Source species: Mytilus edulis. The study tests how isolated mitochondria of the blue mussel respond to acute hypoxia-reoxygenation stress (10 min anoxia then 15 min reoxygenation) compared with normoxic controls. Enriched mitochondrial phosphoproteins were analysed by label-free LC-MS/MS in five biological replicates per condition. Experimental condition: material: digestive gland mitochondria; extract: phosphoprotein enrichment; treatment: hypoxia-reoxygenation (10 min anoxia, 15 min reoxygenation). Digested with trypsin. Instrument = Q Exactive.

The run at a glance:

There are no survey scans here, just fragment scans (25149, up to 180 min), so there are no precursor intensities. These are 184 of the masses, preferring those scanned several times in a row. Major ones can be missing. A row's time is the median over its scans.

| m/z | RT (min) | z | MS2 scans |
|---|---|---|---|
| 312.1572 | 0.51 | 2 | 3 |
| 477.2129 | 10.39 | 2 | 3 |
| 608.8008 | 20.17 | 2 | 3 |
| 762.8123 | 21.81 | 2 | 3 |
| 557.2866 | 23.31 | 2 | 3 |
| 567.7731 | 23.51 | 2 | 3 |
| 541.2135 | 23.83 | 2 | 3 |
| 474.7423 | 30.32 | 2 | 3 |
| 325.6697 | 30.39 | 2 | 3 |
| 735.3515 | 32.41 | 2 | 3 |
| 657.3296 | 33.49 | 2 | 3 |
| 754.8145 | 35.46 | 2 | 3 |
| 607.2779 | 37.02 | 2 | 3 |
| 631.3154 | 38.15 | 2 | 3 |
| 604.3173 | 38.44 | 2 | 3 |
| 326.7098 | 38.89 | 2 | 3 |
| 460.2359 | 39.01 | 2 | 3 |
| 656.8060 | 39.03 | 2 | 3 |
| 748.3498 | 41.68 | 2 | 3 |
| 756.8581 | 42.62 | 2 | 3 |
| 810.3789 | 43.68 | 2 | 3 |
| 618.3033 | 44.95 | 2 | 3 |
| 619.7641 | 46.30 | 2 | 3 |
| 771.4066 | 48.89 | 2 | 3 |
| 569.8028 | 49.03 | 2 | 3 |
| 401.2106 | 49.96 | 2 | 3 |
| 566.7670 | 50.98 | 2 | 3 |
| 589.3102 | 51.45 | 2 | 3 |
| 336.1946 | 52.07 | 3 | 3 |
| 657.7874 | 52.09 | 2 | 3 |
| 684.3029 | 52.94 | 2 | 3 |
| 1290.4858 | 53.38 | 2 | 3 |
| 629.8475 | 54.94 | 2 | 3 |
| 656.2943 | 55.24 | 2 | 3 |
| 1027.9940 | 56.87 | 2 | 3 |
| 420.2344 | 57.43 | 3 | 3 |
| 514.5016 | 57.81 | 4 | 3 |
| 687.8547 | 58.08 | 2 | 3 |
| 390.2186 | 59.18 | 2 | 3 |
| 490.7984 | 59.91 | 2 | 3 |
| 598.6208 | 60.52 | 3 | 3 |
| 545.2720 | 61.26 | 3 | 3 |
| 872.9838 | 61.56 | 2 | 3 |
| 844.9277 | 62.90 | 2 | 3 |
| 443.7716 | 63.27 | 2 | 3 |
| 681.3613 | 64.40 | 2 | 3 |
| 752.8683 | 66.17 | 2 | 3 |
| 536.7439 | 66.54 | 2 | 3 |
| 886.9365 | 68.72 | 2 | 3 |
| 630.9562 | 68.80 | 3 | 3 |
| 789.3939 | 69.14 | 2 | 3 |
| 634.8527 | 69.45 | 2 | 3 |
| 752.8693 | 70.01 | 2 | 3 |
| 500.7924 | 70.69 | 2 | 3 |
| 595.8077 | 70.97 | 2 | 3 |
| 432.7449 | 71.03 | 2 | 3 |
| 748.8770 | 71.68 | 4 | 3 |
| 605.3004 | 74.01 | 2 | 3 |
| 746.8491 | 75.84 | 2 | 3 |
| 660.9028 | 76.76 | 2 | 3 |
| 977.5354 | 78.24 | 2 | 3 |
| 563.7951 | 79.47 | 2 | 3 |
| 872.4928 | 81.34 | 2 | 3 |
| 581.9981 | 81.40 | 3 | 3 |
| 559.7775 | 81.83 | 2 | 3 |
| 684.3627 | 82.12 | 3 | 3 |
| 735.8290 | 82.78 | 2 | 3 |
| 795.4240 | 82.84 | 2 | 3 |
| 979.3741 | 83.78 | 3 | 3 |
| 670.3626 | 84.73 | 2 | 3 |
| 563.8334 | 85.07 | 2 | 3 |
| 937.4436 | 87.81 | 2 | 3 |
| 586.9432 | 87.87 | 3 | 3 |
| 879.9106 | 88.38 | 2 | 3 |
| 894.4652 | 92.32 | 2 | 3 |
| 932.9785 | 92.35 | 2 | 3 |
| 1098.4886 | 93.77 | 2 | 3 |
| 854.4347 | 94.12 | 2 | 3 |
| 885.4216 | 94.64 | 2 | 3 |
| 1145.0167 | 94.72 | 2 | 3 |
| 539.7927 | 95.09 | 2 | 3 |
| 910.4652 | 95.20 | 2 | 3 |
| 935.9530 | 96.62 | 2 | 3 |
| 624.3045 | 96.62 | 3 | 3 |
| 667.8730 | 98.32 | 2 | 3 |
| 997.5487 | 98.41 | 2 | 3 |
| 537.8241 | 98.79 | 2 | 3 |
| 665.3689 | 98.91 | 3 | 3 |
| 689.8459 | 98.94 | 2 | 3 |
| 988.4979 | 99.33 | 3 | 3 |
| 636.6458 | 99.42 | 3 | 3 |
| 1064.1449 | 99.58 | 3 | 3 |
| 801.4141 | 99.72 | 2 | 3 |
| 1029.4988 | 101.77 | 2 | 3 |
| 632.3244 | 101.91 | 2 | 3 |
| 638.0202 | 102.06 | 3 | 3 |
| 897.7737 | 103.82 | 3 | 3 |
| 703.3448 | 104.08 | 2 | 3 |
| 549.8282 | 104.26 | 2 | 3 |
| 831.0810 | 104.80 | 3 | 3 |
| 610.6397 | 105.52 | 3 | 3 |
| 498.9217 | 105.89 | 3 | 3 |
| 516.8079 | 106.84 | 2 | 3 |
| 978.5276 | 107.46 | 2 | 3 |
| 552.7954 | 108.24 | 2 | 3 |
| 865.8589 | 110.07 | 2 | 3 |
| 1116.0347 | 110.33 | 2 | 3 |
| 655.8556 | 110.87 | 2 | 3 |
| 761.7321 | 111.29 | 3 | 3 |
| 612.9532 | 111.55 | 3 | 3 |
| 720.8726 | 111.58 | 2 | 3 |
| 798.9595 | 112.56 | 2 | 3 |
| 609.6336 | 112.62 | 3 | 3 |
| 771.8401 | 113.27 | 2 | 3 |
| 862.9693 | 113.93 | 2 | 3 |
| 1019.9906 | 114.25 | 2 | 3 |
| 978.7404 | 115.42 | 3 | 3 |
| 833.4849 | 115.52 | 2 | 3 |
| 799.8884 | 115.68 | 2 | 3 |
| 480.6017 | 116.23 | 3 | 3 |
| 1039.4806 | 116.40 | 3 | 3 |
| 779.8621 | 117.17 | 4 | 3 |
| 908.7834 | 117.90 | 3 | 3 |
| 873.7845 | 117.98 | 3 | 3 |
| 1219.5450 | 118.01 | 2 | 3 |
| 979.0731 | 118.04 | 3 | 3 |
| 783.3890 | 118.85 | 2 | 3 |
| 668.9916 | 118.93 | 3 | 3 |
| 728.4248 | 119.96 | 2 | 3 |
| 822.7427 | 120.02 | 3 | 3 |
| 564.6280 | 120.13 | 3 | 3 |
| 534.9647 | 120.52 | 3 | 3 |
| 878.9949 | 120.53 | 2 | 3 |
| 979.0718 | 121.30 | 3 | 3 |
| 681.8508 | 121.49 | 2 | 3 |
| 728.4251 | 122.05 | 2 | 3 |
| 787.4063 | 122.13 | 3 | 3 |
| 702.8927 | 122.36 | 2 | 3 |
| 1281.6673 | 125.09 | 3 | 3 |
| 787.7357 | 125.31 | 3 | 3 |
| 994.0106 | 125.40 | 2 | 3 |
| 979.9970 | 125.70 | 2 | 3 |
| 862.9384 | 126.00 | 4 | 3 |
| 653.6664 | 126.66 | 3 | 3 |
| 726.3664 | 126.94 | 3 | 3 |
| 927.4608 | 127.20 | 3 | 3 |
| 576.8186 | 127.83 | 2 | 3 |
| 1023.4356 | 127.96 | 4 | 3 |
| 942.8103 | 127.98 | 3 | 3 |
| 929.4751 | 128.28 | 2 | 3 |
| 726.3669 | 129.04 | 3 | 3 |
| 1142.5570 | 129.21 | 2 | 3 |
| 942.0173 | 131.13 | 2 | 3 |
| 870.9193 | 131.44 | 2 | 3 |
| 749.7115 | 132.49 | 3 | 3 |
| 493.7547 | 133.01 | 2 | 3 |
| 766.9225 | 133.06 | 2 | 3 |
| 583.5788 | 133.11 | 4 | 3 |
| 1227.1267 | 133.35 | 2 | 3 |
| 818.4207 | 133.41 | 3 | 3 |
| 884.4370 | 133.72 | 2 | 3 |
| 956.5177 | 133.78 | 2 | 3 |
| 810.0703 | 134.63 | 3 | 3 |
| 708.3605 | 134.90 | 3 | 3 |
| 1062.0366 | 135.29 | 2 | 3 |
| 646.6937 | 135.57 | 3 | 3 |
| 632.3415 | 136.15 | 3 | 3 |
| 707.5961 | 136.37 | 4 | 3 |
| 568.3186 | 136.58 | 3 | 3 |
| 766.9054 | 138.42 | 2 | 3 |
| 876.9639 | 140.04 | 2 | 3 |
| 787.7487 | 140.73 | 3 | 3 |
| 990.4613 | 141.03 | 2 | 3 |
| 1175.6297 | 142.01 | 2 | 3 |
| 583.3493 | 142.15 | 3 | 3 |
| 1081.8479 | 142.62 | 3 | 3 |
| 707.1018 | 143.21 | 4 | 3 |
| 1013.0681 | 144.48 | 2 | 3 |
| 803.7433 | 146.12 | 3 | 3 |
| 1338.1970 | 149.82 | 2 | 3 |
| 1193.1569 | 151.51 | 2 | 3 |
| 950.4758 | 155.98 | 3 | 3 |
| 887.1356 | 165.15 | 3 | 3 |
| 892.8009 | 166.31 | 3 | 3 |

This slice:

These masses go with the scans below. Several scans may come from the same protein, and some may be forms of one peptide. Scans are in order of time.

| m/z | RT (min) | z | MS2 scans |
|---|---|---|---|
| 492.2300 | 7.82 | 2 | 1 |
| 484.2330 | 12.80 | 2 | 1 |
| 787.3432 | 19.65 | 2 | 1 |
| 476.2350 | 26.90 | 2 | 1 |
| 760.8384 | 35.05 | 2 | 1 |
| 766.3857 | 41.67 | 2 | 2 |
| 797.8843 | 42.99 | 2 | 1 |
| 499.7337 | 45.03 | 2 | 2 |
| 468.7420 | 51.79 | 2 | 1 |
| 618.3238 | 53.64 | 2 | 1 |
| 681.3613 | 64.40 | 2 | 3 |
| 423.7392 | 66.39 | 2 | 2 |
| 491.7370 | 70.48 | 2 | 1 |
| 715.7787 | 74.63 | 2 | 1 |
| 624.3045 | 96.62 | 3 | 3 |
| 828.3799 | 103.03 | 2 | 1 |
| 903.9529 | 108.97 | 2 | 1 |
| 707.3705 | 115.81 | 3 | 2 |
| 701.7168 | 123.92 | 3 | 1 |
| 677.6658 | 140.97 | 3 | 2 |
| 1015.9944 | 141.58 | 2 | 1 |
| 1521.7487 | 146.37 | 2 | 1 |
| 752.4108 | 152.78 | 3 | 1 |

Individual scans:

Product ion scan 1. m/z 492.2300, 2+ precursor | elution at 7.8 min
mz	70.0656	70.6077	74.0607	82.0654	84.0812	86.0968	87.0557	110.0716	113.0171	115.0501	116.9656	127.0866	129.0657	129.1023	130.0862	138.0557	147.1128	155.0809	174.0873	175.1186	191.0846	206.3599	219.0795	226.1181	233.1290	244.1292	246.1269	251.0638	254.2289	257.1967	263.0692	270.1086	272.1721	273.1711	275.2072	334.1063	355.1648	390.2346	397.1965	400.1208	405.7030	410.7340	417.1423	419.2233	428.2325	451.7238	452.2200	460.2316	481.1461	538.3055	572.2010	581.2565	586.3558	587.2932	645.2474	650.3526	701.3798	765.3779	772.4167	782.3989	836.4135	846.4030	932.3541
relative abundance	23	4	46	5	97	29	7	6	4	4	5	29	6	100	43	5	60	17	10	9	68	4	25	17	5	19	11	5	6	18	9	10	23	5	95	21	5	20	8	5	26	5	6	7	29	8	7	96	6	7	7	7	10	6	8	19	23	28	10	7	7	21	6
Fragment assignments: y1-18 at 129.1023 | imm K-17 at 84.0812 | precursor-64(2+) at 460.2316 | y2 at 275.2072 | a2 at 191.0846 | y1 at 147.1128 | y1-17 at 130.0862 | imm L/I at 86.0968 | y6 at 765.3779 | b2 at 219.0795 | y6-64 at 701.3798 | b3 at 334.1063 | y3 at 390.2346 | y5 at 650.3526 | y2-18 at 257.1967 | b2-64 at 155.0809 | y7-64 at 772.4167 | b3-64 at 270.1086 | y5-64 at 586.3558 | y7 at 836.4135 | b4 at 481.1461 | b4-64 at 417.1423
Hits:
1) M[Oxidation]ADM[Oxidation]IDKK [secure, 99%]

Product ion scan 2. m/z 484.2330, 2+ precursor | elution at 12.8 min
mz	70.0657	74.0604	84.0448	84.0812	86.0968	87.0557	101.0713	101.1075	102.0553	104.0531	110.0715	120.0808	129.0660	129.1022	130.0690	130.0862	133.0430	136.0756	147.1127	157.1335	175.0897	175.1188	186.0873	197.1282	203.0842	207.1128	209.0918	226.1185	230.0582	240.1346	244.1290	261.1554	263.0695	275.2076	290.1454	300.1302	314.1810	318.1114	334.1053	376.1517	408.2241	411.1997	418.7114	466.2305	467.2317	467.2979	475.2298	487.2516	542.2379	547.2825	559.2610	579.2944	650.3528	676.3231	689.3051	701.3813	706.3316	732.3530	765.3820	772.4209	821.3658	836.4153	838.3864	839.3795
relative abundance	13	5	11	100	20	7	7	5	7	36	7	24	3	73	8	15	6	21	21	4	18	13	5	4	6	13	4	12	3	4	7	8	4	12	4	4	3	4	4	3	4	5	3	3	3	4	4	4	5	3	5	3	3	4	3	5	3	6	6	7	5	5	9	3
Relative to scan 1, this peptide measures about 15.99 Da lighter. Recurring here: that scan's y1, y2, y5, y6 and y7. Shifted by that mass: scan 1's b2 to 203.0842, b3 to 318.1114.
Fragment assignments: imm K-17 at 84.0812 | y1-18 at 129.1022 | imm M at 104.0531 | y1 at 147.1127 | imm L/I at 86.0968 | a2 at 175.0897 | y1-17 at 130.0862 | y2 at 275.2076 | y7-64 at 772.4209 | y6 at 765.3820 | b2 at 203.0842 | y6-64 at 701.3813 | imm K at 101.1075 | y7 at 836.4153 | precursor-18(2+) at 475.2298 | internal ADM[Oxidation] at 334.1053 | b3 at 318.1114 | y5 at 650.3528 | internal DM[Oxidation]I at 376.1517 | y7(2+) at 418.7114
Hits:
1) MADM[Oxidation]IDKK [secure, 99%]

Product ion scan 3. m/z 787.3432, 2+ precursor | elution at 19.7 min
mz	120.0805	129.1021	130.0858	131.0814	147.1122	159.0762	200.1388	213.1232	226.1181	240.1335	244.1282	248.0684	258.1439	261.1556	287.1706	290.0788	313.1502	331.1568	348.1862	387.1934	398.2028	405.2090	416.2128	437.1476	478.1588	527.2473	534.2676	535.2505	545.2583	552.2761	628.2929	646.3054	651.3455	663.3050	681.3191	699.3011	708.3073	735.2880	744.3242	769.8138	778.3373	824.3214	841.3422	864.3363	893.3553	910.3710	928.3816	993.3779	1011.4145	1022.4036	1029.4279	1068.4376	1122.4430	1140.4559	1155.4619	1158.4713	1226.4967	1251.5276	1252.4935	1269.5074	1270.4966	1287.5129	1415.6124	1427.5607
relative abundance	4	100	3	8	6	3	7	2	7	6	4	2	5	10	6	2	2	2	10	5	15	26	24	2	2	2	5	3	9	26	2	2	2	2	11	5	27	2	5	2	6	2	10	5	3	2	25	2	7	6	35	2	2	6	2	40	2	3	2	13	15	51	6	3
Fragment assignments: y1-18 at 129.1021 | y11 at 1287.5129 | y10 at 1158.4713 | y9 at 1029.4279 | y12(2+) at 708.3073 | y5 at 552.2761 | y4 at 405.2090 | y8 at 928.3816 | b4 at 416.2128 | b4-18 at 398.2028 | y11-17 at 1270.4966 | y11-18 at 1269.5074 | y6 at 681.3191 | y7 at 841.3422 | y2 at 261.1556 | y3 at 348.1862 | b5 at 545.2583 | a2 at 131.0814 | internal AK at 200.1388 | y9-18 at 1011.4145 | y1 at 147.1122 | b9 at 1022.4036 | internal KE-18 at 240.1335 | y12 at 1415.6124 | precursor-18(2+) at 778.3373 | y10-18 at 1140.4559 | b3 at 287.1706 | y12-18(2+) at 699.3011 | internal KE at 258.1439 | y5-18 at 534.2676 | y4-18 at 387.1934 | imm F at 120.0805 | y2-17 at 244.1282 | y5-17 at 535.2505 | y1-17 at 130.0858 | b2 at 159.0762 | b13 at 1427.5607 | b6-18 at 628.2929 | b6 at 646.3054 | internal ETSC[Carbamidomethyl] at 478.1588 | y6-18 at 663.3050 | y7-17 at 824.3214 | b11 at 1226.4967 | b5-18 at 527.2473 | y8-18 at 910.3710 | internal C[Carbamidomethyl]E at 290.0788 | internal SC[Carbamidomethyl] at 248.0684 | internal C[Carbamidomethyl]EF at 437.1476 | y3-17 at 331.1568
Hits:
1) SAKEETSC[Carbamidomethyl]EFGSNK [secure, 99%]

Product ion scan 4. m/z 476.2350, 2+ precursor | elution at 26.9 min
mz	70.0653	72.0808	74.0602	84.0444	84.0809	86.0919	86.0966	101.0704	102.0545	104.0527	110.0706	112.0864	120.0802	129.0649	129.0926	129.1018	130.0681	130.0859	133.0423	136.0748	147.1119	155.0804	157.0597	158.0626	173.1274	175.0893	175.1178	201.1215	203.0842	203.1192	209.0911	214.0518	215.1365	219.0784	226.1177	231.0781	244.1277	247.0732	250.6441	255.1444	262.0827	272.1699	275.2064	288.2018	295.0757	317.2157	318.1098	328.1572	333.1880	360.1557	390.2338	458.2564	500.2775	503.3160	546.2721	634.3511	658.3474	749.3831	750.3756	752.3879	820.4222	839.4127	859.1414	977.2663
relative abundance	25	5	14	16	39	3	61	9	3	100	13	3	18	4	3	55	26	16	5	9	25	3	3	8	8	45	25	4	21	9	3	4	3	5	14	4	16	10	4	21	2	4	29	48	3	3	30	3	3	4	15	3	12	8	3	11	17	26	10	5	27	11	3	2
Against scan 2, this peptide measures about 16.00 Da lighter. The peaks in common include that scan's b2, b3, y1 and y2. Moved by the same mass: that scan's y5 to 634.3511, y6 to 749.3831, y7 to 820.4222.
Fragment assignments: imm M at 104.0527 | imm L/I at 86.0966 | y1-18 at 129.1018 | a2 at 175.0893 | imm K-17 at 84.0809 | b3 at 318.1098 | y2 at 275.2064 | y7 at 820.4222 | y6 at 749.3831 | y1 at 147.1119 | b2 at 203.0842 | y1-17 at 130.0859 | internal DK at 244.1277 | y3 at 390.2338 | y5 at 634.3511 | internal DM at 247.0732 | y4 at 503.3160 | internal DM-28 at 219.0784 | internal DMI at 360.1557
Hits:
1) MADMIDKK [secure, 99%]

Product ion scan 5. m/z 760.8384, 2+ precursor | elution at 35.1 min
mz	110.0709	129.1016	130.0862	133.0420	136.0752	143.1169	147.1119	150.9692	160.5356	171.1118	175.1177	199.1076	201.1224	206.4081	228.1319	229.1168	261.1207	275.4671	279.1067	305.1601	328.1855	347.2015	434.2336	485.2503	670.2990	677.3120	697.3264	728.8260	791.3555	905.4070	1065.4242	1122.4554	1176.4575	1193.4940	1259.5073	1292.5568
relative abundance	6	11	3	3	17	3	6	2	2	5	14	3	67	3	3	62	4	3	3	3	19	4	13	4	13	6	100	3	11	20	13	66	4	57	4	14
Fragment assignments: a2 at 201.1224 | y10 at 1122.4554 | b2 at 229.1168 | y11 at 1193.4940 | y8 at 905.4070 | b3 at 328.1855 | y1 at 175.1177 | y12 at 1292.5568 | y9 at 1065.4242 | y4 at 434.2336 | y7 at 791.3555 | y6 at 677.3120 | internal VA at 171.1118 | y11-17 at 1176.4575 | y3 at 347.2015 | internal VA-28 at 143.1169 | imm C(cam) at 133.0420 | internal VAG at 228.1319
Hits:
1) DIVAGC[Carbamidomethyl]NNNESTAR [secure, 99%]

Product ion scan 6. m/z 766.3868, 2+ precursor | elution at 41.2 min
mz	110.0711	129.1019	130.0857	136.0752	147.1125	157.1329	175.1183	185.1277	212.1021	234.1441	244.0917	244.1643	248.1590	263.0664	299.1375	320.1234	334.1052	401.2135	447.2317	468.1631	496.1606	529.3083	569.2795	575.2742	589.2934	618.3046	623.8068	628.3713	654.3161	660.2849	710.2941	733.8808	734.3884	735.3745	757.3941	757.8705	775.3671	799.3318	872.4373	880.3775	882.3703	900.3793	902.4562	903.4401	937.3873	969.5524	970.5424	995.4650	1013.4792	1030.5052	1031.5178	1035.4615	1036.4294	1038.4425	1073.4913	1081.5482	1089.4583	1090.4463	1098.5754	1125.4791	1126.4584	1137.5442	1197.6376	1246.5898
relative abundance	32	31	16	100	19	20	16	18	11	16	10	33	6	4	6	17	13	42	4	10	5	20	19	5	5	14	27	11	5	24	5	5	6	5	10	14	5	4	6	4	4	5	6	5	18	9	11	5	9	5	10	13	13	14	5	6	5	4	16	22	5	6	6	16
Fragment assignments: imm Y at 136.0752 | imm H at 110.0711 | y1-18 at 129.1019 | y11(2+) at 623.8068 | a2 at 157.1329 | y1 at 147.1125 | b2 at 185.1277 | y2 at 234.1441 | y1-17 at 130.0857 | y11 at 1246.5898 | precursor-17(2+) at 757.8705 | precursor-18(2+) at 757.3941 | b9 at 1013.4792 | y8 at 872.4373 | y7 at 735.3745 | b9-18 at 995.4650 | y10(2+) at 575.2742
Hits:
1) ALTPNYHSEATISK [probable, 90%]

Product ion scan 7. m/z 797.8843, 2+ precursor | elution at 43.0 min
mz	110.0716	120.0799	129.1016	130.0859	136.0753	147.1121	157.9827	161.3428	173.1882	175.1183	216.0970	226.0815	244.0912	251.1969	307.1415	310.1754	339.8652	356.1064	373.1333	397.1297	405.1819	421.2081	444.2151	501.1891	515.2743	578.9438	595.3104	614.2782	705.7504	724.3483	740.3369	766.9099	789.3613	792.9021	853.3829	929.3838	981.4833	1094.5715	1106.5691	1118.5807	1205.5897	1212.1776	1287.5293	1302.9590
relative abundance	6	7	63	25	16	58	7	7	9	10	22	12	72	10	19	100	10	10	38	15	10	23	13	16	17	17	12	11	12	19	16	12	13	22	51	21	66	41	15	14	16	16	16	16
Fragment assignments: y2 at 310.1754 | b2 at 244.0912 | y8 at 981.4833 | y1-18 at 129.1016 | y1 at 147.1121 | y7 at 853.3829 | y9 at 1094.5715 | b3 at 373.1333 | y1-17 at 130.0859 | y3-18 at 421.2081 | a2 at 216.0970 | y6 at 724.3483 | y10-17 at 1205.5897 | imm Y at 136.0753 | b4 at 501.1891 | precursor-17(2+) at 789.3613 | b2-18 at 226.0815 | y5 at 595.3104 | b5 at 614.2782 | b3-17 at 356.1064
Hits:
1) NEEQLKEEGVEYK [secure, 99%]

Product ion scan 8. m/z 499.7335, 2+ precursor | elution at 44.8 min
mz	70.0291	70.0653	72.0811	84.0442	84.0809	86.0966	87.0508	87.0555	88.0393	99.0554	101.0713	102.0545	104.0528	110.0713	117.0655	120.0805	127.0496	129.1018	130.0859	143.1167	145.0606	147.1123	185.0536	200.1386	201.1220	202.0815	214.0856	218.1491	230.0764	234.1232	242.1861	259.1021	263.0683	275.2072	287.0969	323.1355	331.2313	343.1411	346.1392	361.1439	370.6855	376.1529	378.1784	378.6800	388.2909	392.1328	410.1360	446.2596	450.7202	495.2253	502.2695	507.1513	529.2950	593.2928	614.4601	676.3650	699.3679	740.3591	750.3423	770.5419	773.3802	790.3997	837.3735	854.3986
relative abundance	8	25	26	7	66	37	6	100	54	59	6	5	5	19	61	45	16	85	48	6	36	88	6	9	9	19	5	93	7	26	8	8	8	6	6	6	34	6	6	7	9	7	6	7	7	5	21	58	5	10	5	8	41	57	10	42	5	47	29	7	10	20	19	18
Fragment assignments: imm N at 87.0555 | y2 at 218.1491 | y1 at 147.1123 | y1-18 at 129.1018 | imm K-17 at 84.0809 | a2 at 117.0655 | y4 at 446.2596 | y5 at 593.2928 | imm D at 88.0393 | y1-17 at 130.0859 | y6 at 740.3591 | imm F at 120.0805 | y6-64 at 676.3650 | y5-64 at 529.2950 | imm L/I at 86.0966 | b2 at 145.0606 | y3 at 331.2313 | internal FM[Oxidation]D at 410.1360 | internal SN at 202.0815 | y7-17 at 837.3735 | y7 at 854.3986 | b2-18 at 127.0496 | y2-18 at 200.1386 | y2-17 at 201.1220 | y6(2+) at 370.6855 | b3 at 259.1021 | internal M[Oxidation]D at 263.0683 | internal M[Oxidation]DI at 376.1529 | imm M at 104.0528
Hits:
1) GSNFM[Oxidation]DIAK [secure, 99%]

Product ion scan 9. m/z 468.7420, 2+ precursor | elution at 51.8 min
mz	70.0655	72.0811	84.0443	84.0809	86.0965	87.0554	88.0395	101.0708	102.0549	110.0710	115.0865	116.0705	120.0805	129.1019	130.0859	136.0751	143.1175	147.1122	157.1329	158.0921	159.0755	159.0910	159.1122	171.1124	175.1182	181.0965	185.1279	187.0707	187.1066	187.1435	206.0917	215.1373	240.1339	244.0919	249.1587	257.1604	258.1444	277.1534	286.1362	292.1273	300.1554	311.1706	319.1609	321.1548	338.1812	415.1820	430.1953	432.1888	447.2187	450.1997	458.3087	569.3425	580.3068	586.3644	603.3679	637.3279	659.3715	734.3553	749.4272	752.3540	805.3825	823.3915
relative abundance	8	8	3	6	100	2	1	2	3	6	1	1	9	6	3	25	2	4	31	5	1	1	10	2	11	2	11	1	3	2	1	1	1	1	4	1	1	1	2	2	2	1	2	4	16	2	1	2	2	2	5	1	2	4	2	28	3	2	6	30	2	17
Fragment assignments: imm L/I at 86.0965 | a2 at 157.1329 | y6 at 752.3540 | y5 at 637.3279 | imm Y at 136.0751 | y7 at 823.3915 | y2 at 338.1812 | y1 at 175.1182 | b2 at 185.1279 | y1-17 at 158.0921 | y2-17 at 321.1548 | imm E-18 at 84.0443 | imm E at 102.0549 | b3 at 300.1554 | internal DGI at 286.1362 | y3-17 at 450.1997 | internal GI at 171.1124 | y4 at 580.3068 | y7-18 at 805.3825 | internal GI-28 at 143.1175 | internal DGIE at 415.1820 | internal ADG at 244.0919 | internal AD-28 at 159.0755 | imm D at 88.0395 | internal AD at 187.0707
Hits:
1) LADGIEYR [secure, 99%]

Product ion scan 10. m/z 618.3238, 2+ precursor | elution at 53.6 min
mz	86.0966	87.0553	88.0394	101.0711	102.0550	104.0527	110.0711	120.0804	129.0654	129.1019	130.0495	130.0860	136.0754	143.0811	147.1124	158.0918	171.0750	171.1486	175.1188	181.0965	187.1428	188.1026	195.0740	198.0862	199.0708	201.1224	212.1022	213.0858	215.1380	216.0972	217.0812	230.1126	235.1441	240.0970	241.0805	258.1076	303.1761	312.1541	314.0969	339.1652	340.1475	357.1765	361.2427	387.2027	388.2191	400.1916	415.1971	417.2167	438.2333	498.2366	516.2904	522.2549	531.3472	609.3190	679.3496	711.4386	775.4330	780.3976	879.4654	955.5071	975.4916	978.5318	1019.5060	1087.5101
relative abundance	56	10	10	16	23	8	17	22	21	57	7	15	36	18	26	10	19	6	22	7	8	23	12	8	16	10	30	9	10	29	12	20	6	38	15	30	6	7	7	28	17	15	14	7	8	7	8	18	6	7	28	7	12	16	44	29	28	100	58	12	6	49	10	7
Fragment assignments: y7 at 780.3976 | y8 at 879.4654 | y9 at 978.5318 | y6 at 679.3496 | b2-18 at 240.0970 | imm Y at 136.0754 | b2 at 258.1076 | b3-18 at 339.1652 | y5 at 516.2904 | imm E at 102.0550 | y1 at 175.1188 | internal AG at 129.0654 | a2 at 230.1126 | y4 at 417.2167 | b3-17 at 340.1475 | precursor-18(2+) at 609.3190 | a1 at 101.0711 | b3 at 357.1765 | b2-17 at 241.0805 | internal VT at 201.1224 | y1-17 at 158.0918 | imm N at 87.0553 | y4-17 at 400.1916 | y3 at 303.1761 | b4-18 at 438.2333
Hits:
1) QEVVTYVNAGR [secure, 99%]

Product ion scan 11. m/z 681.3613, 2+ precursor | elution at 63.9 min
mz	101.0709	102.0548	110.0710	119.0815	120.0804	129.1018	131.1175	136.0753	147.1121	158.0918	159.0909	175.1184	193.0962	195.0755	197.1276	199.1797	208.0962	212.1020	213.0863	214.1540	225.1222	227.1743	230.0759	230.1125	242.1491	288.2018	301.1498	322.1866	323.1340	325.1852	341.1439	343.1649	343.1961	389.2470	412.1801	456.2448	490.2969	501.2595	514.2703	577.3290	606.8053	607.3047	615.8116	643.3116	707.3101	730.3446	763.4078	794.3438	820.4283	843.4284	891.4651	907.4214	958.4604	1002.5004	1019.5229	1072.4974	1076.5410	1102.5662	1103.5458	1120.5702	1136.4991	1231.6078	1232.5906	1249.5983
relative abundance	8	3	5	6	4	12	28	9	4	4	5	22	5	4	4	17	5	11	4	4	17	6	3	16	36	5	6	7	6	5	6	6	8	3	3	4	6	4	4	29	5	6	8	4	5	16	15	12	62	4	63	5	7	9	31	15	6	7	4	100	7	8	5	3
Fragment assignments: y10 at 1120.5702 | y8 at 891.4651 | y7 at 820.4283 | b2 at 242.1491 | y9 at 1019.5229 | y5 at 577.3290 | y1 at 175.1184 | b2-17 at 225.1222 | internal QT at 230.1125 | y6 at 763.4078 | internal QT-18 at 212.1020 | y9-17 at 1002.5004 | y11-17 at 1231.6078 | y11-18(2+) at 615.8116 | b3 at 343.1961 | imm Q at 101.0709 | y10-18 at 1102.5662 | y4 at 490.2969 | internal TQA at 301.1498 | imm W at 159.0909 | b3-18 at 325.1852 | y2 at 288.2018 | y9-18(2+) at 501.2595 | y10-17 at 1103.5458 | y1-17 at 158.0918 | a2 at 214.1540 | y3 at 389.2470
Hits:
1) IQTQAGWSTTLR [secure, 99%]
Apparently also in the isolation window: LLNDLSEQAGM[Oxidation]R/2 at m/z 681.84, with b2 at 227.1743 | b4 at 456.2448 | y6 at 707.3101 | y7 at 794.3438 | y8 at 907.4214 | y10 at 1136.4991

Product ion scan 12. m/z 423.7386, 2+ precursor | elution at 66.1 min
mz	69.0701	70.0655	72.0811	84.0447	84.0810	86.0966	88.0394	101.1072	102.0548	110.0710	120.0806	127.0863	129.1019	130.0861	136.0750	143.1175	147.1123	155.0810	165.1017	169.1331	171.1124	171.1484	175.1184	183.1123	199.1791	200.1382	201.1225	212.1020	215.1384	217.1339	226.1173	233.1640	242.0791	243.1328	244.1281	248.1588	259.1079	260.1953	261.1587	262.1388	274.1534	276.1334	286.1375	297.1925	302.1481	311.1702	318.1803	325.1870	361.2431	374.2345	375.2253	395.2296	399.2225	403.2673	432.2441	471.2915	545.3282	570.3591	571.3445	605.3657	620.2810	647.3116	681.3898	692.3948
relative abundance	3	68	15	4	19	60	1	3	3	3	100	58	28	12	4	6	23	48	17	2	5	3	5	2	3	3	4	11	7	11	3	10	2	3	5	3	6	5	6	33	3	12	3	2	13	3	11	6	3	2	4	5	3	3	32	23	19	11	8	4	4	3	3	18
Fragment assignments: imm F at 120.0806 | imm P at 70.0655 | imm L/I at 86.0966 | a2 at 127.0863 | b2 at 155.0810 | y2 at 262.1388 | y4 at 432.2441 | y1-18 at 129.1019 | y1 at 147.1123 | imm K-17 at 84.0810 | y5 at 545.3282 | y6 at 692.3948 | b3 at 302.1481 | y1-17 at 130.0861 | internal FIG at 318.1803 | internal FI-28 at 233.1640 | internal IG-28 at 143.1175 | internal FI at 261.1587 | y2-18 at 244.1281 | internal IG at 171.1124 | y7(2+) at 395.2296 | y3 at 375.2253 | internal GID at 286.1375 | a3 at 274.1534 | internal IGID at 399.2225 | imm K at 101.1072 | imm D at 88.0394
Hits:
1) GPFIGIDK [secure, 99%]

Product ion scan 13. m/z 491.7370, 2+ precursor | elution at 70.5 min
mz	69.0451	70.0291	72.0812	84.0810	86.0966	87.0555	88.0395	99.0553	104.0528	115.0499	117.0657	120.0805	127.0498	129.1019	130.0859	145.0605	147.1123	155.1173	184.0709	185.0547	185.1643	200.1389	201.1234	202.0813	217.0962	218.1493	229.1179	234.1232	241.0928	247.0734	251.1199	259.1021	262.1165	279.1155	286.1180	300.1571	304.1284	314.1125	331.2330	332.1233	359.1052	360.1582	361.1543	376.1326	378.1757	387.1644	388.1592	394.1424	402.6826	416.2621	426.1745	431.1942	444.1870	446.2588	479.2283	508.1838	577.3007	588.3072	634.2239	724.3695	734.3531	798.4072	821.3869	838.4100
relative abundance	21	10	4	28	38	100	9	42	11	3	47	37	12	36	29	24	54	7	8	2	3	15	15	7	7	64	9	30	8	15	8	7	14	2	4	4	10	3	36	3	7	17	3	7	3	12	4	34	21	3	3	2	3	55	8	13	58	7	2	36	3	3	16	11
Relative to scan 8, this peptide measures about 15.99 Da lighter. Recurring here: that scan's b2, b3, y1, y2, y3 and y4. Shifted by that mass: scan 8's y5 to 577.3007, y6 to 724.3695, y7 to 838.4100.
Fragment assignments: imm N at 87.0555 | y2 at 218.1493 | y5 at 577.3007 | y4 at 446.2588 | y1 at 147.1123 | a2 at 117.0657 | imm L/I at 86.0966 | imm F at 120.0805 | y6 at 724.3695 | y3 at 331.2330 | y1-18 at 129.1019 | internal FMD at 394.1424 | internal NF-28 at 234.1232 | y1-17 at 130.0859 | imm K-17 at 84.0810 | b2 at 145.0605 | internal MDI at 360.1582 | y7-17 at 821.3869 | y2-18 at 200.1389 | y2-17 at 201.1234 | internal MD at 247.0734 | internal NF at 262.1165 | internal NFMD at 508.1838 | b2-18 at 127.0498 | y7 at 838.4100 | imm M at 104.0528 | internal DI at 229.1179 | imm D at 88.0395 | b3-18 at 241.0928 | internal SN-18 at 184.0709 | internal FM-28 at 251.1199 | b3 at 259.1021 | internal SN at 202.0813 | internal DIA at 300.1571 | b4-18 at 388.1592 | internal FM at 279.1155 | b6-18 at 634.2239 | internal MDIA at 431.1942
Hits:
1) GSNFMDIAK [secure, 99%]

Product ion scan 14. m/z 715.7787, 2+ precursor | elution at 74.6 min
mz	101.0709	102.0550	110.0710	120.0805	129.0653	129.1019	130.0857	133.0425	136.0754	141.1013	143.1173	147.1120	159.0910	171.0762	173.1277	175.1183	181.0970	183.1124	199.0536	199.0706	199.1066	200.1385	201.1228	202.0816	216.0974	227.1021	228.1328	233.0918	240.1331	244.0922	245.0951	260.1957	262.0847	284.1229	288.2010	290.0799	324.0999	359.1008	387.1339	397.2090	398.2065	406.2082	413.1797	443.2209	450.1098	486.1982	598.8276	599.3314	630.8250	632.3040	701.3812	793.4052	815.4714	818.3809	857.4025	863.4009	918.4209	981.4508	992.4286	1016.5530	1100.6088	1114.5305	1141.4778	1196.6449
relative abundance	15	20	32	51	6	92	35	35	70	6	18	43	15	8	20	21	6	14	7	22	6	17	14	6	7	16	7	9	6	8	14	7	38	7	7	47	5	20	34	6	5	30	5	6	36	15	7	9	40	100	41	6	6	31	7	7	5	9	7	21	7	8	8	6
Fragment assignments: y5 at 632.3040 | y1-18 at 129.1019 | imm Y at 136.0754 | b2 at 290.0799 | y1 at 147.1120 | a2 at 262.0847 | b3 at 450.1098 | a1 at 133.0425 | y1-17 at 130.0857 | internal PEC[Carbamidomethyl] at 387.1339 | y6 at 818.3809 | y3 at 406.2082 | imm E at 102.0550 | internal PE at 227.1021 | imm W at 159.0910 | internal PEC[Carbamidomethyl]V at 486.1982 | y7 at 981.4508 | y8 at 1141.4778 | internal PE-28 at 199.1066 | internal WPE at 413.1797 | internal C[Carbamidomethyl]Y at 324.0999
Hits:
1) C[Carbamidomethyl]EC[Carbamidomethyl]YWPEC[Carbamidomethyl]VK [secure, 99%]

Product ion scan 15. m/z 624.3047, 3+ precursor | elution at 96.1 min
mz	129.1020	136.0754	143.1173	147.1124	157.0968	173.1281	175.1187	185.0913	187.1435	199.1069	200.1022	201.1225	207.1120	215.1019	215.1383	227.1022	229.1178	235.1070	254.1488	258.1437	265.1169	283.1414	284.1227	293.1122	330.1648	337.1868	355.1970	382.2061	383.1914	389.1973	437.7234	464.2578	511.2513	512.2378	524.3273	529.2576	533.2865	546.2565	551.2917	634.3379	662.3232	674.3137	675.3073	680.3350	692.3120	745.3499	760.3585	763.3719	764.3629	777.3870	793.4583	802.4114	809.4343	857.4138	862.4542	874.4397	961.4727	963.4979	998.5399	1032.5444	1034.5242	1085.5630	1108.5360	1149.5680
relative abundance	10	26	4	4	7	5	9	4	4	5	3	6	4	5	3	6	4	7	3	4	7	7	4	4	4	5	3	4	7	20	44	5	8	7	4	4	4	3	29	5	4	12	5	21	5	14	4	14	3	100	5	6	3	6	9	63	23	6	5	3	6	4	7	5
Fragment assignments: none
Hits: no peptide assigned

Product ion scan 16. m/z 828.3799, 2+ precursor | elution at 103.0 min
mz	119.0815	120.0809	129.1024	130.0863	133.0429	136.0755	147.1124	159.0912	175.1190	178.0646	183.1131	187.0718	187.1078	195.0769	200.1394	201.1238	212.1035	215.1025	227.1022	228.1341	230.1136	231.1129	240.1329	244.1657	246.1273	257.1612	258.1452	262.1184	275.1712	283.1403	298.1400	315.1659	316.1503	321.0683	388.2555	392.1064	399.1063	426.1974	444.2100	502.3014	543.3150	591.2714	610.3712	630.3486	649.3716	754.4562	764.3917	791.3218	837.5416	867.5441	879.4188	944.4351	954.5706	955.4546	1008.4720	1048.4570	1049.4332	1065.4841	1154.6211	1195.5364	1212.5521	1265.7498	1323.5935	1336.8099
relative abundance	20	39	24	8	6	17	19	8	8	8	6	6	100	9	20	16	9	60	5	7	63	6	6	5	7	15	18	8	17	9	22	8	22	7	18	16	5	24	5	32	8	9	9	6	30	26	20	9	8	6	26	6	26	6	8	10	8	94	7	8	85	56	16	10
Fragment assignments: a2 at 187.1078 | y9 at 1065.4841 | y10 at 1212.5521 | internal TQ at 230.1136 | b2 at 215.1025 | imm F at 120.0809 | y4 at 502.3014 | y5 at 649.3716 | y7 at 879.4188 | b4-18 at 426.1974 | y1-18 at 129.1024 | b3 at 316.1503 | b3-18 at 298.1400 | y6 at 764.3917 | internal NL-28 at 200.1394 | y1 at 147.1124 | y2-17 at 258.1452 | y3 at 388.2555 | y2 at 275.1712 | y11-17 at 1323.5935 | internal VT at 201.1238 | y2-18 at 257.1612 | y9-17 at 1048.4570 | b5 at 591.2714 | internal TQ-18 at 212.1035 | y10-17 at 1195.5364 | y1-17 at 130.0863 | internal FN at 262.1184 | y8 at 1008.4720 | internal NL at 228.1341 | internal GE at 187.0718 | internal VT-18 at 183.1131 | b4 at 444.2100
Hits:
1) DVTQFGEDDFNLQK [secure, 99%]

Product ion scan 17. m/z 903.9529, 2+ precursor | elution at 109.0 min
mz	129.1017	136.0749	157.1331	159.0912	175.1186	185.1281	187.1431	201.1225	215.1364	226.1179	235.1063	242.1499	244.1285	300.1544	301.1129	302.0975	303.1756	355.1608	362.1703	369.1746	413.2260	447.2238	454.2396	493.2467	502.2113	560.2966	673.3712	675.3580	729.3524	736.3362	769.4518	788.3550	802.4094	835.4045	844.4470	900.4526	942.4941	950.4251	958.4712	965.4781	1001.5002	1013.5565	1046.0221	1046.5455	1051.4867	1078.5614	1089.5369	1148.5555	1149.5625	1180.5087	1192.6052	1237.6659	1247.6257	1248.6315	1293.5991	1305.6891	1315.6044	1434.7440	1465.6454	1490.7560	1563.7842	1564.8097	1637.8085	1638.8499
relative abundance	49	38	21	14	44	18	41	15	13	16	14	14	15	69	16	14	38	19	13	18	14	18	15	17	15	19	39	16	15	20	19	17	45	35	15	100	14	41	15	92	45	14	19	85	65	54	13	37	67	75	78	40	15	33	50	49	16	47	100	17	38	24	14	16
Fragment assignments: y7 at 965.4781 | y9 at 1192.6052 | y8 at 1078.5614 | y10 at 1305.6891 | y11 at 1434.7440 | y6 at 802.4094 | y1 at 175.1186 | y5 at 673.3712 | imm Y at 136.0749 | y12 at 1563.7842 | b3-18 at 355.1608 | y4 at 560.2966 | b2-18 at 226.1179 | b2 at 244.1285 | b10 at 1247.6257 | b6 at 729.3524 | b4 at 502.2113 | y3 at 413.2260
Hits:
1) DKEELNLYELFHTR [secure, 99%]

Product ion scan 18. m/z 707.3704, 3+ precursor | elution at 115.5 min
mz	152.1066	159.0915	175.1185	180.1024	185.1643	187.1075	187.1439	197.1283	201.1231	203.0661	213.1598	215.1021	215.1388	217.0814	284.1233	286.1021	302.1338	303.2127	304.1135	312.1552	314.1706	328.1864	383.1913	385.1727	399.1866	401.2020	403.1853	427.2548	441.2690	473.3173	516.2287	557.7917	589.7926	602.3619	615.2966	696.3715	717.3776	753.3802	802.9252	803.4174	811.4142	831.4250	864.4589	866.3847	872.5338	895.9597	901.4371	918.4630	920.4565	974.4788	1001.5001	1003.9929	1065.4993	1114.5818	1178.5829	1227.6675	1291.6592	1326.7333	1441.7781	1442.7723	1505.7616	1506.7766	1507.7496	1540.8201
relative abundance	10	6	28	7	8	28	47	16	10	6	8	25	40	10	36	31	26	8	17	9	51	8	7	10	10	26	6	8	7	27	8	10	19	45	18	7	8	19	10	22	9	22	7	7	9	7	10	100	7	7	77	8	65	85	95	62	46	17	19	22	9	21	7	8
Fragment assignments: y8 at 918.4630 | y10 at 1178.5829 | y10-64 at 1114.5818 | y9-64 at 1001.5001 | y9 at 1065.4993 | y11-64 at 1227.6675 | internal VVD at 314.1706 | a2 at 187.1439 | y11 at 1291.6592 | y5 at 602.3619 | b2 at 215.1388 | internal DSV-18 at 284.1233 | internal TDS-18 at 286.1021 | y1 at 175.1185 | internal SV at 187.1075 | y4 at 473.3173 | internal DSVV at 401.2020 | internal DSV at 302.1338 | internal VD at 215.1021 | y7 at 831.4250 | y13(2+) at 753.3802 | y10(2+) at 589.7926 | internal TDS at 304.1135 | y12-64 at 1326.7333 | b2-18 at 197.1283 | b4-18 at 399.1866 | y14(2+) at 802.9252 | y10-64(2+) at 557.7917 | internal TD at 217.0814 | y8-17 at 901.4371 | b8-18 at 811.4142 | y13 at 1505.7616 | b3-18 at 312.1552 | internal VI at 213.1598 | internal VI-28 at 185.1643 | y14-64 at 1540.8201 | internal DVI at 328.1864 | y18(2+) at 1003.9929 | y6 at 717.3776 | internal VDVI at 427.2548 | y2 at 303.2127 | y16(2+) at 895.9597 | internal DVIL at 441.2690 | internal DS at 203.0661
Hits:
1) LTDSVVDVILM[Oxidation]SNDEGLKR [secure, 99%]

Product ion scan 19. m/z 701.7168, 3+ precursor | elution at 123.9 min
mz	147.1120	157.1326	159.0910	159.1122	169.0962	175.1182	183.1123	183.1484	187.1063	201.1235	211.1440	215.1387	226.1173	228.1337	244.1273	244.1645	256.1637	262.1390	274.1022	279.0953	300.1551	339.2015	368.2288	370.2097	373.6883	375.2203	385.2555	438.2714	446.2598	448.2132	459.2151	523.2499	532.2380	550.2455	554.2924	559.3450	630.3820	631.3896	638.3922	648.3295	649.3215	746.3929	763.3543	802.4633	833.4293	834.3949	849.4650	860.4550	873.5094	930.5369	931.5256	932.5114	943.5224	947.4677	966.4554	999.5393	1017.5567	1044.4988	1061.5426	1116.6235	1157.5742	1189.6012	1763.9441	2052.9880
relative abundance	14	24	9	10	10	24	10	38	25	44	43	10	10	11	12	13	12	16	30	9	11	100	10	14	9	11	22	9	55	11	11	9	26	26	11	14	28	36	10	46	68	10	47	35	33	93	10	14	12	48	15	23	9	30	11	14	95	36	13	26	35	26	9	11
Fragment assignments: internal PLQ at 339.2015 | y11 at 1017.5567 | b6 at 649.3215 | y4 at 446.2598 | y10 at 930.5369 | y8 at 802.4633 | internal SAD at 274.1022 | y6 at 630.3820 | y12 at 1116.6235 | b2 at 187.1063 | y2 at 262.1390 | y5 at 559.3450 | y11-18 at 999.5393 | y1 at 147.1120 | y2-18 at 244.1273 | y9 at 873.5094 | internal AAI at 256.1637 | y3 at 375.2203 | internal ALD at 300.1551 | a2 at 159.1122 | b2-18 at 169.0962 | internal PLQV at 438.2714
Hits:
1) VSADYLPLQVSGATAAIALDK [secure, 99%]

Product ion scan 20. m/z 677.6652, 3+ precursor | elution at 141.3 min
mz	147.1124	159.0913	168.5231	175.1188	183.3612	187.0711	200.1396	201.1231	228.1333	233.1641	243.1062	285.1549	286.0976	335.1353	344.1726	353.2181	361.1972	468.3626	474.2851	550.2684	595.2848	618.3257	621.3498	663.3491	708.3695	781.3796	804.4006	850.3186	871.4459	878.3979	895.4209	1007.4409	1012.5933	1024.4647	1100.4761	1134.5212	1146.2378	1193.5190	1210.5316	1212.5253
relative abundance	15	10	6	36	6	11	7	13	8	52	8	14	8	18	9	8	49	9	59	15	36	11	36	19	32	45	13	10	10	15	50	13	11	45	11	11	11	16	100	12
Fragment assignments: y9 at 1210.5316 | y3 at 474.2851 | a2 at 233.1641 | y6 at 895.4209 | y2 at 361.1972 | y7 at 1024.4647 | y5 at 781.3796 | y4 at 621.3498 | b5 at 595.2848 | y1 at 175.1188 | b6 at 708.3695 | internal YGN at 335.1353 | y6-17 at 878.3979 | internal GNL at 285.1549 | y7-17 at 1007.4409 | internal GE at 187.0711 | imm W at 159.0913 | y2-17 at 344.1726 | internal NL at 228.1333 | internal NL-28 at 200.1396
Hits:
1) IFYGNLLGEENC[Carbamidomethyl]FLWR [secure, 99%]

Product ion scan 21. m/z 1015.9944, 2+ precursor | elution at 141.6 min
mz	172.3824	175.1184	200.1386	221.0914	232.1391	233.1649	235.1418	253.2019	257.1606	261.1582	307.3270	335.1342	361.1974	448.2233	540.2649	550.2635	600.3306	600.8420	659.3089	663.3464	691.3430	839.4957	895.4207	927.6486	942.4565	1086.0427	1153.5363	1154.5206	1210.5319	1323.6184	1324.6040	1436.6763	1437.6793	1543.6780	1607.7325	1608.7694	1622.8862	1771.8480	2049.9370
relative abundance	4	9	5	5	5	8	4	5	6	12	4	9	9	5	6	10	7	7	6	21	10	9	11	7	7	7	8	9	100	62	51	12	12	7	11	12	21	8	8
The same neutral mass as scan 20, at another charge and at about the same time. Recurring here: scan 20's y1, y2, y6 and y9.
Fragment assignments: y9 at 1210.5319 | y10 at 1323.6184 | y11 isotope at 1437.6793 | b2 at 261.1582 | y11 at 1436.6763 | y13 at 1607.7325 | y6 at 895.4207 | b6-17 at 691.3430 | internal YGN at 335.1342 | y1 at 175.1184 | y2 at 361.1974 | a2 at 233.1649 | internal YG at 221.0914
Hits:
1) IFYGNLLGEENC[Carbamidomethyl]FLWR [secure, 99%]

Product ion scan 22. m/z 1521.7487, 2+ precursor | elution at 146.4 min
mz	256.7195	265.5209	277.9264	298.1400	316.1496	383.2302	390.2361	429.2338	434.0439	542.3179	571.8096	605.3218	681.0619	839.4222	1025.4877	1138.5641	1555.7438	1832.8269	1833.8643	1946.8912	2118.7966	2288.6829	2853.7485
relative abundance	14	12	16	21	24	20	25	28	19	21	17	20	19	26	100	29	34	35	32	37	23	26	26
Fragment assignments: none
Hits: none found

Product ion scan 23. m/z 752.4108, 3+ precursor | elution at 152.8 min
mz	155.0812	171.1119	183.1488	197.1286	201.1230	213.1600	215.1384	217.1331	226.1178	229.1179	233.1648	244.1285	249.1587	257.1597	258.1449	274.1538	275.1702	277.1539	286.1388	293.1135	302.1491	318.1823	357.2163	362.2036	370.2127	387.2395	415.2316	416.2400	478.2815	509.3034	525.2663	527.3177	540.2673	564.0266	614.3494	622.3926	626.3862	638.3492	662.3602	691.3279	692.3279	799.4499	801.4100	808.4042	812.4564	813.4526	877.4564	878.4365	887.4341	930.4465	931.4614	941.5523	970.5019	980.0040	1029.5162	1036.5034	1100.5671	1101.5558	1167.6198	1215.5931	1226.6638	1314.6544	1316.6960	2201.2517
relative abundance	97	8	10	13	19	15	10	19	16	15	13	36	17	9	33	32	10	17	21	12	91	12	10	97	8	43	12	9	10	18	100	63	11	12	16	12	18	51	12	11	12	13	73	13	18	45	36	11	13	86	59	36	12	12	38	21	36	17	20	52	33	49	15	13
Fragment assignments: y4 at 525.2663 | b2 at 155.0812 | y3 at 362.2036 | b3 at 302.1491 | y7 at 930.4465 | y6 at 801.4100 | y10 at 1215.5931 | y5 at 638.3492 | y11 at 1314.6544 | a4 at 387.2395 | y8 at 1029.5162 | internal DK at 244.1285 | y9 at 1100.5671 | b9 at 941.5523 | b12 at 1226.6638 | y2-17 at 258.1449 | a3 at 274.1538 | internal GID at 286.1388 | internal ID-28 at 201.1230 | internal YL at 277.1539 | internal YL-28 at 249.1587 | internal IV at 213.1600 | internal ID at 229.1179 | b4 at 415.2316 | internal FIG at 318.1823 | internal EY at 293.1135 | y2 at 275.1702 | y2-18 at 257.1597 | internal IG at 171.1119
Hits:
1) GPFIGIDKIVDAVEYLYSQK [probable, 90%]

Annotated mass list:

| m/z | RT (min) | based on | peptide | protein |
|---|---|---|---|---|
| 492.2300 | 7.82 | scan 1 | M[Oxidation]ADM[Oxidation]IDKK | PTGR3 (A0A8S3PQQ4) |
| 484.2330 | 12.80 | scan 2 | MADM[Oxidation]IDKK | PTGR3 (A0A8S3PQQ4) |
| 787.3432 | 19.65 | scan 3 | SAKEETSC[Carbamidomethyl]EFGSNK | SLC25A3 (A0A8S3VLU2) |
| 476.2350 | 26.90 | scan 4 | MADMIDKK | PTGR3 (A0A8S3PQQ4) |
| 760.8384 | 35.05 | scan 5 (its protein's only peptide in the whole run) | DIVAGC[Carbamidomethyl]NNNESTAR | CUE domain-containing protein (A0A8S3TN77) (rests on one peptide) |
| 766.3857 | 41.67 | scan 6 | ALTPNYHSEATISK | Copper transport protein (A0A8S3RHI6) |
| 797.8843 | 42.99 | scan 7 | NEEQLKEEGVEYK | Dihydrolipoyl dehydrogenase (A0A8S3UE98) |
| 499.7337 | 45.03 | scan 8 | GSNFM[Oxidation]DIAK | SLC25A3 (A0A8S3VLU2) |
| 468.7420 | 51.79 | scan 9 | LADGIEYR | Copper transport protein (A0A8S3RHI6) |
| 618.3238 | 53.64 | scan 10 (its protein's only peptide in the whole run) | QEVVTYVNAGR | Integrin alpha third immunoglobulin-like domain-containing protein (A0A8S3VMP7) (rests on one peptide) |
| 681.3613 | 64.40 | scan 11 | IQTQAGWSTTLR | SLC25A3 (A0A8S3VLU2) |
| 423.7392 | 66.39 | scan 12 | GPFIGIDK | PTGR3 (A0A8S3PQQ4) |
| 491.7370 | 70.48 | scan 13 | GSNFMDIAK | SLC25A3 (A0A8S3VLU2) |
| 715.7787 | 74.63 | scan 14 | C[Carbamidomethyl]EC[Carbamidomethyl]YWPEC[Carbamidomethyl]VK | protein-tyrosine-phosphatase (A0A8S3Q5G3) |
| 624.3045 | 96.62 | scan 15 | not assigned | - |
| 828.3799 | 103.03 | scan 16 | DVTQFGEDDFNLQK | Metalloendopeptidase (A0A8S3V6F3) |
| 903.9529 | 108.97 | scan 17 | DKEELNLYELFHTR | Metalloendopeptidase (A0A8S3V6F3) |
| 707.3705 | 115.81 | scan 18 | LTDSVVDVILM[Oxidation]SNDEGLKR | Metalloendopeptidase (A0A8S3V6F3) |
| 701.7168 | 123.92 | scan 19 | VSADYLPLQVSGATAAIALDK | PTGR3 (A0A8S3PQQ4) |
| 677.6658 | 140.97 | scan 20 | IFYGNLLGEENC[Carbamidomethyl]FLWR | SLC25A3 (A0A8S3VLU2) |
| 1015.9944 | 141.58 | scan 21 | IFYGNLLGEENC[Carbamidomethyl]FLWR | SLC25A3 (A0A8S3VLU2) |
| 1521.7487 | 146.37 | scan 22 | not assigned | - |
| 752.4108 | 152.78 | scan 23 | GPFIGIDKIVDAVEYLYSQK | PTGR3 (A0A8S3PQQ4) |

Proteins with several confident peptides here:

- Scans 1, 2, 4, 12, 19 and 23: 4 peptides of PTGR3 (MEDL_757, A0A8S3PQQ4). These scans cover residues 120-140, 593-600 and 615-634 of its 651 residues.
- Scans 3, 8, 11, 13, 20 and 21: 4 peptides of SLC25A3 (MEDL_67420, A0A8S3VLU2). These scans cover residues 94-107, 190-205, 234-245 and 340-348 of its 404 residues.
- Scans 6 and 9: 2 peptides of Copper transport protein (MEDL_20591, A0A8S3RHI6). These scans cover residues 260-273 and 299-306 of its 396 residues.
- Scans 16, 17 and 18: 3 peptides of Metalloendopeptidase (MEDL_64420, A0A8S3V6F3). These scans cover residues 91-104, 144-162 and 203-216 of its 623 residues.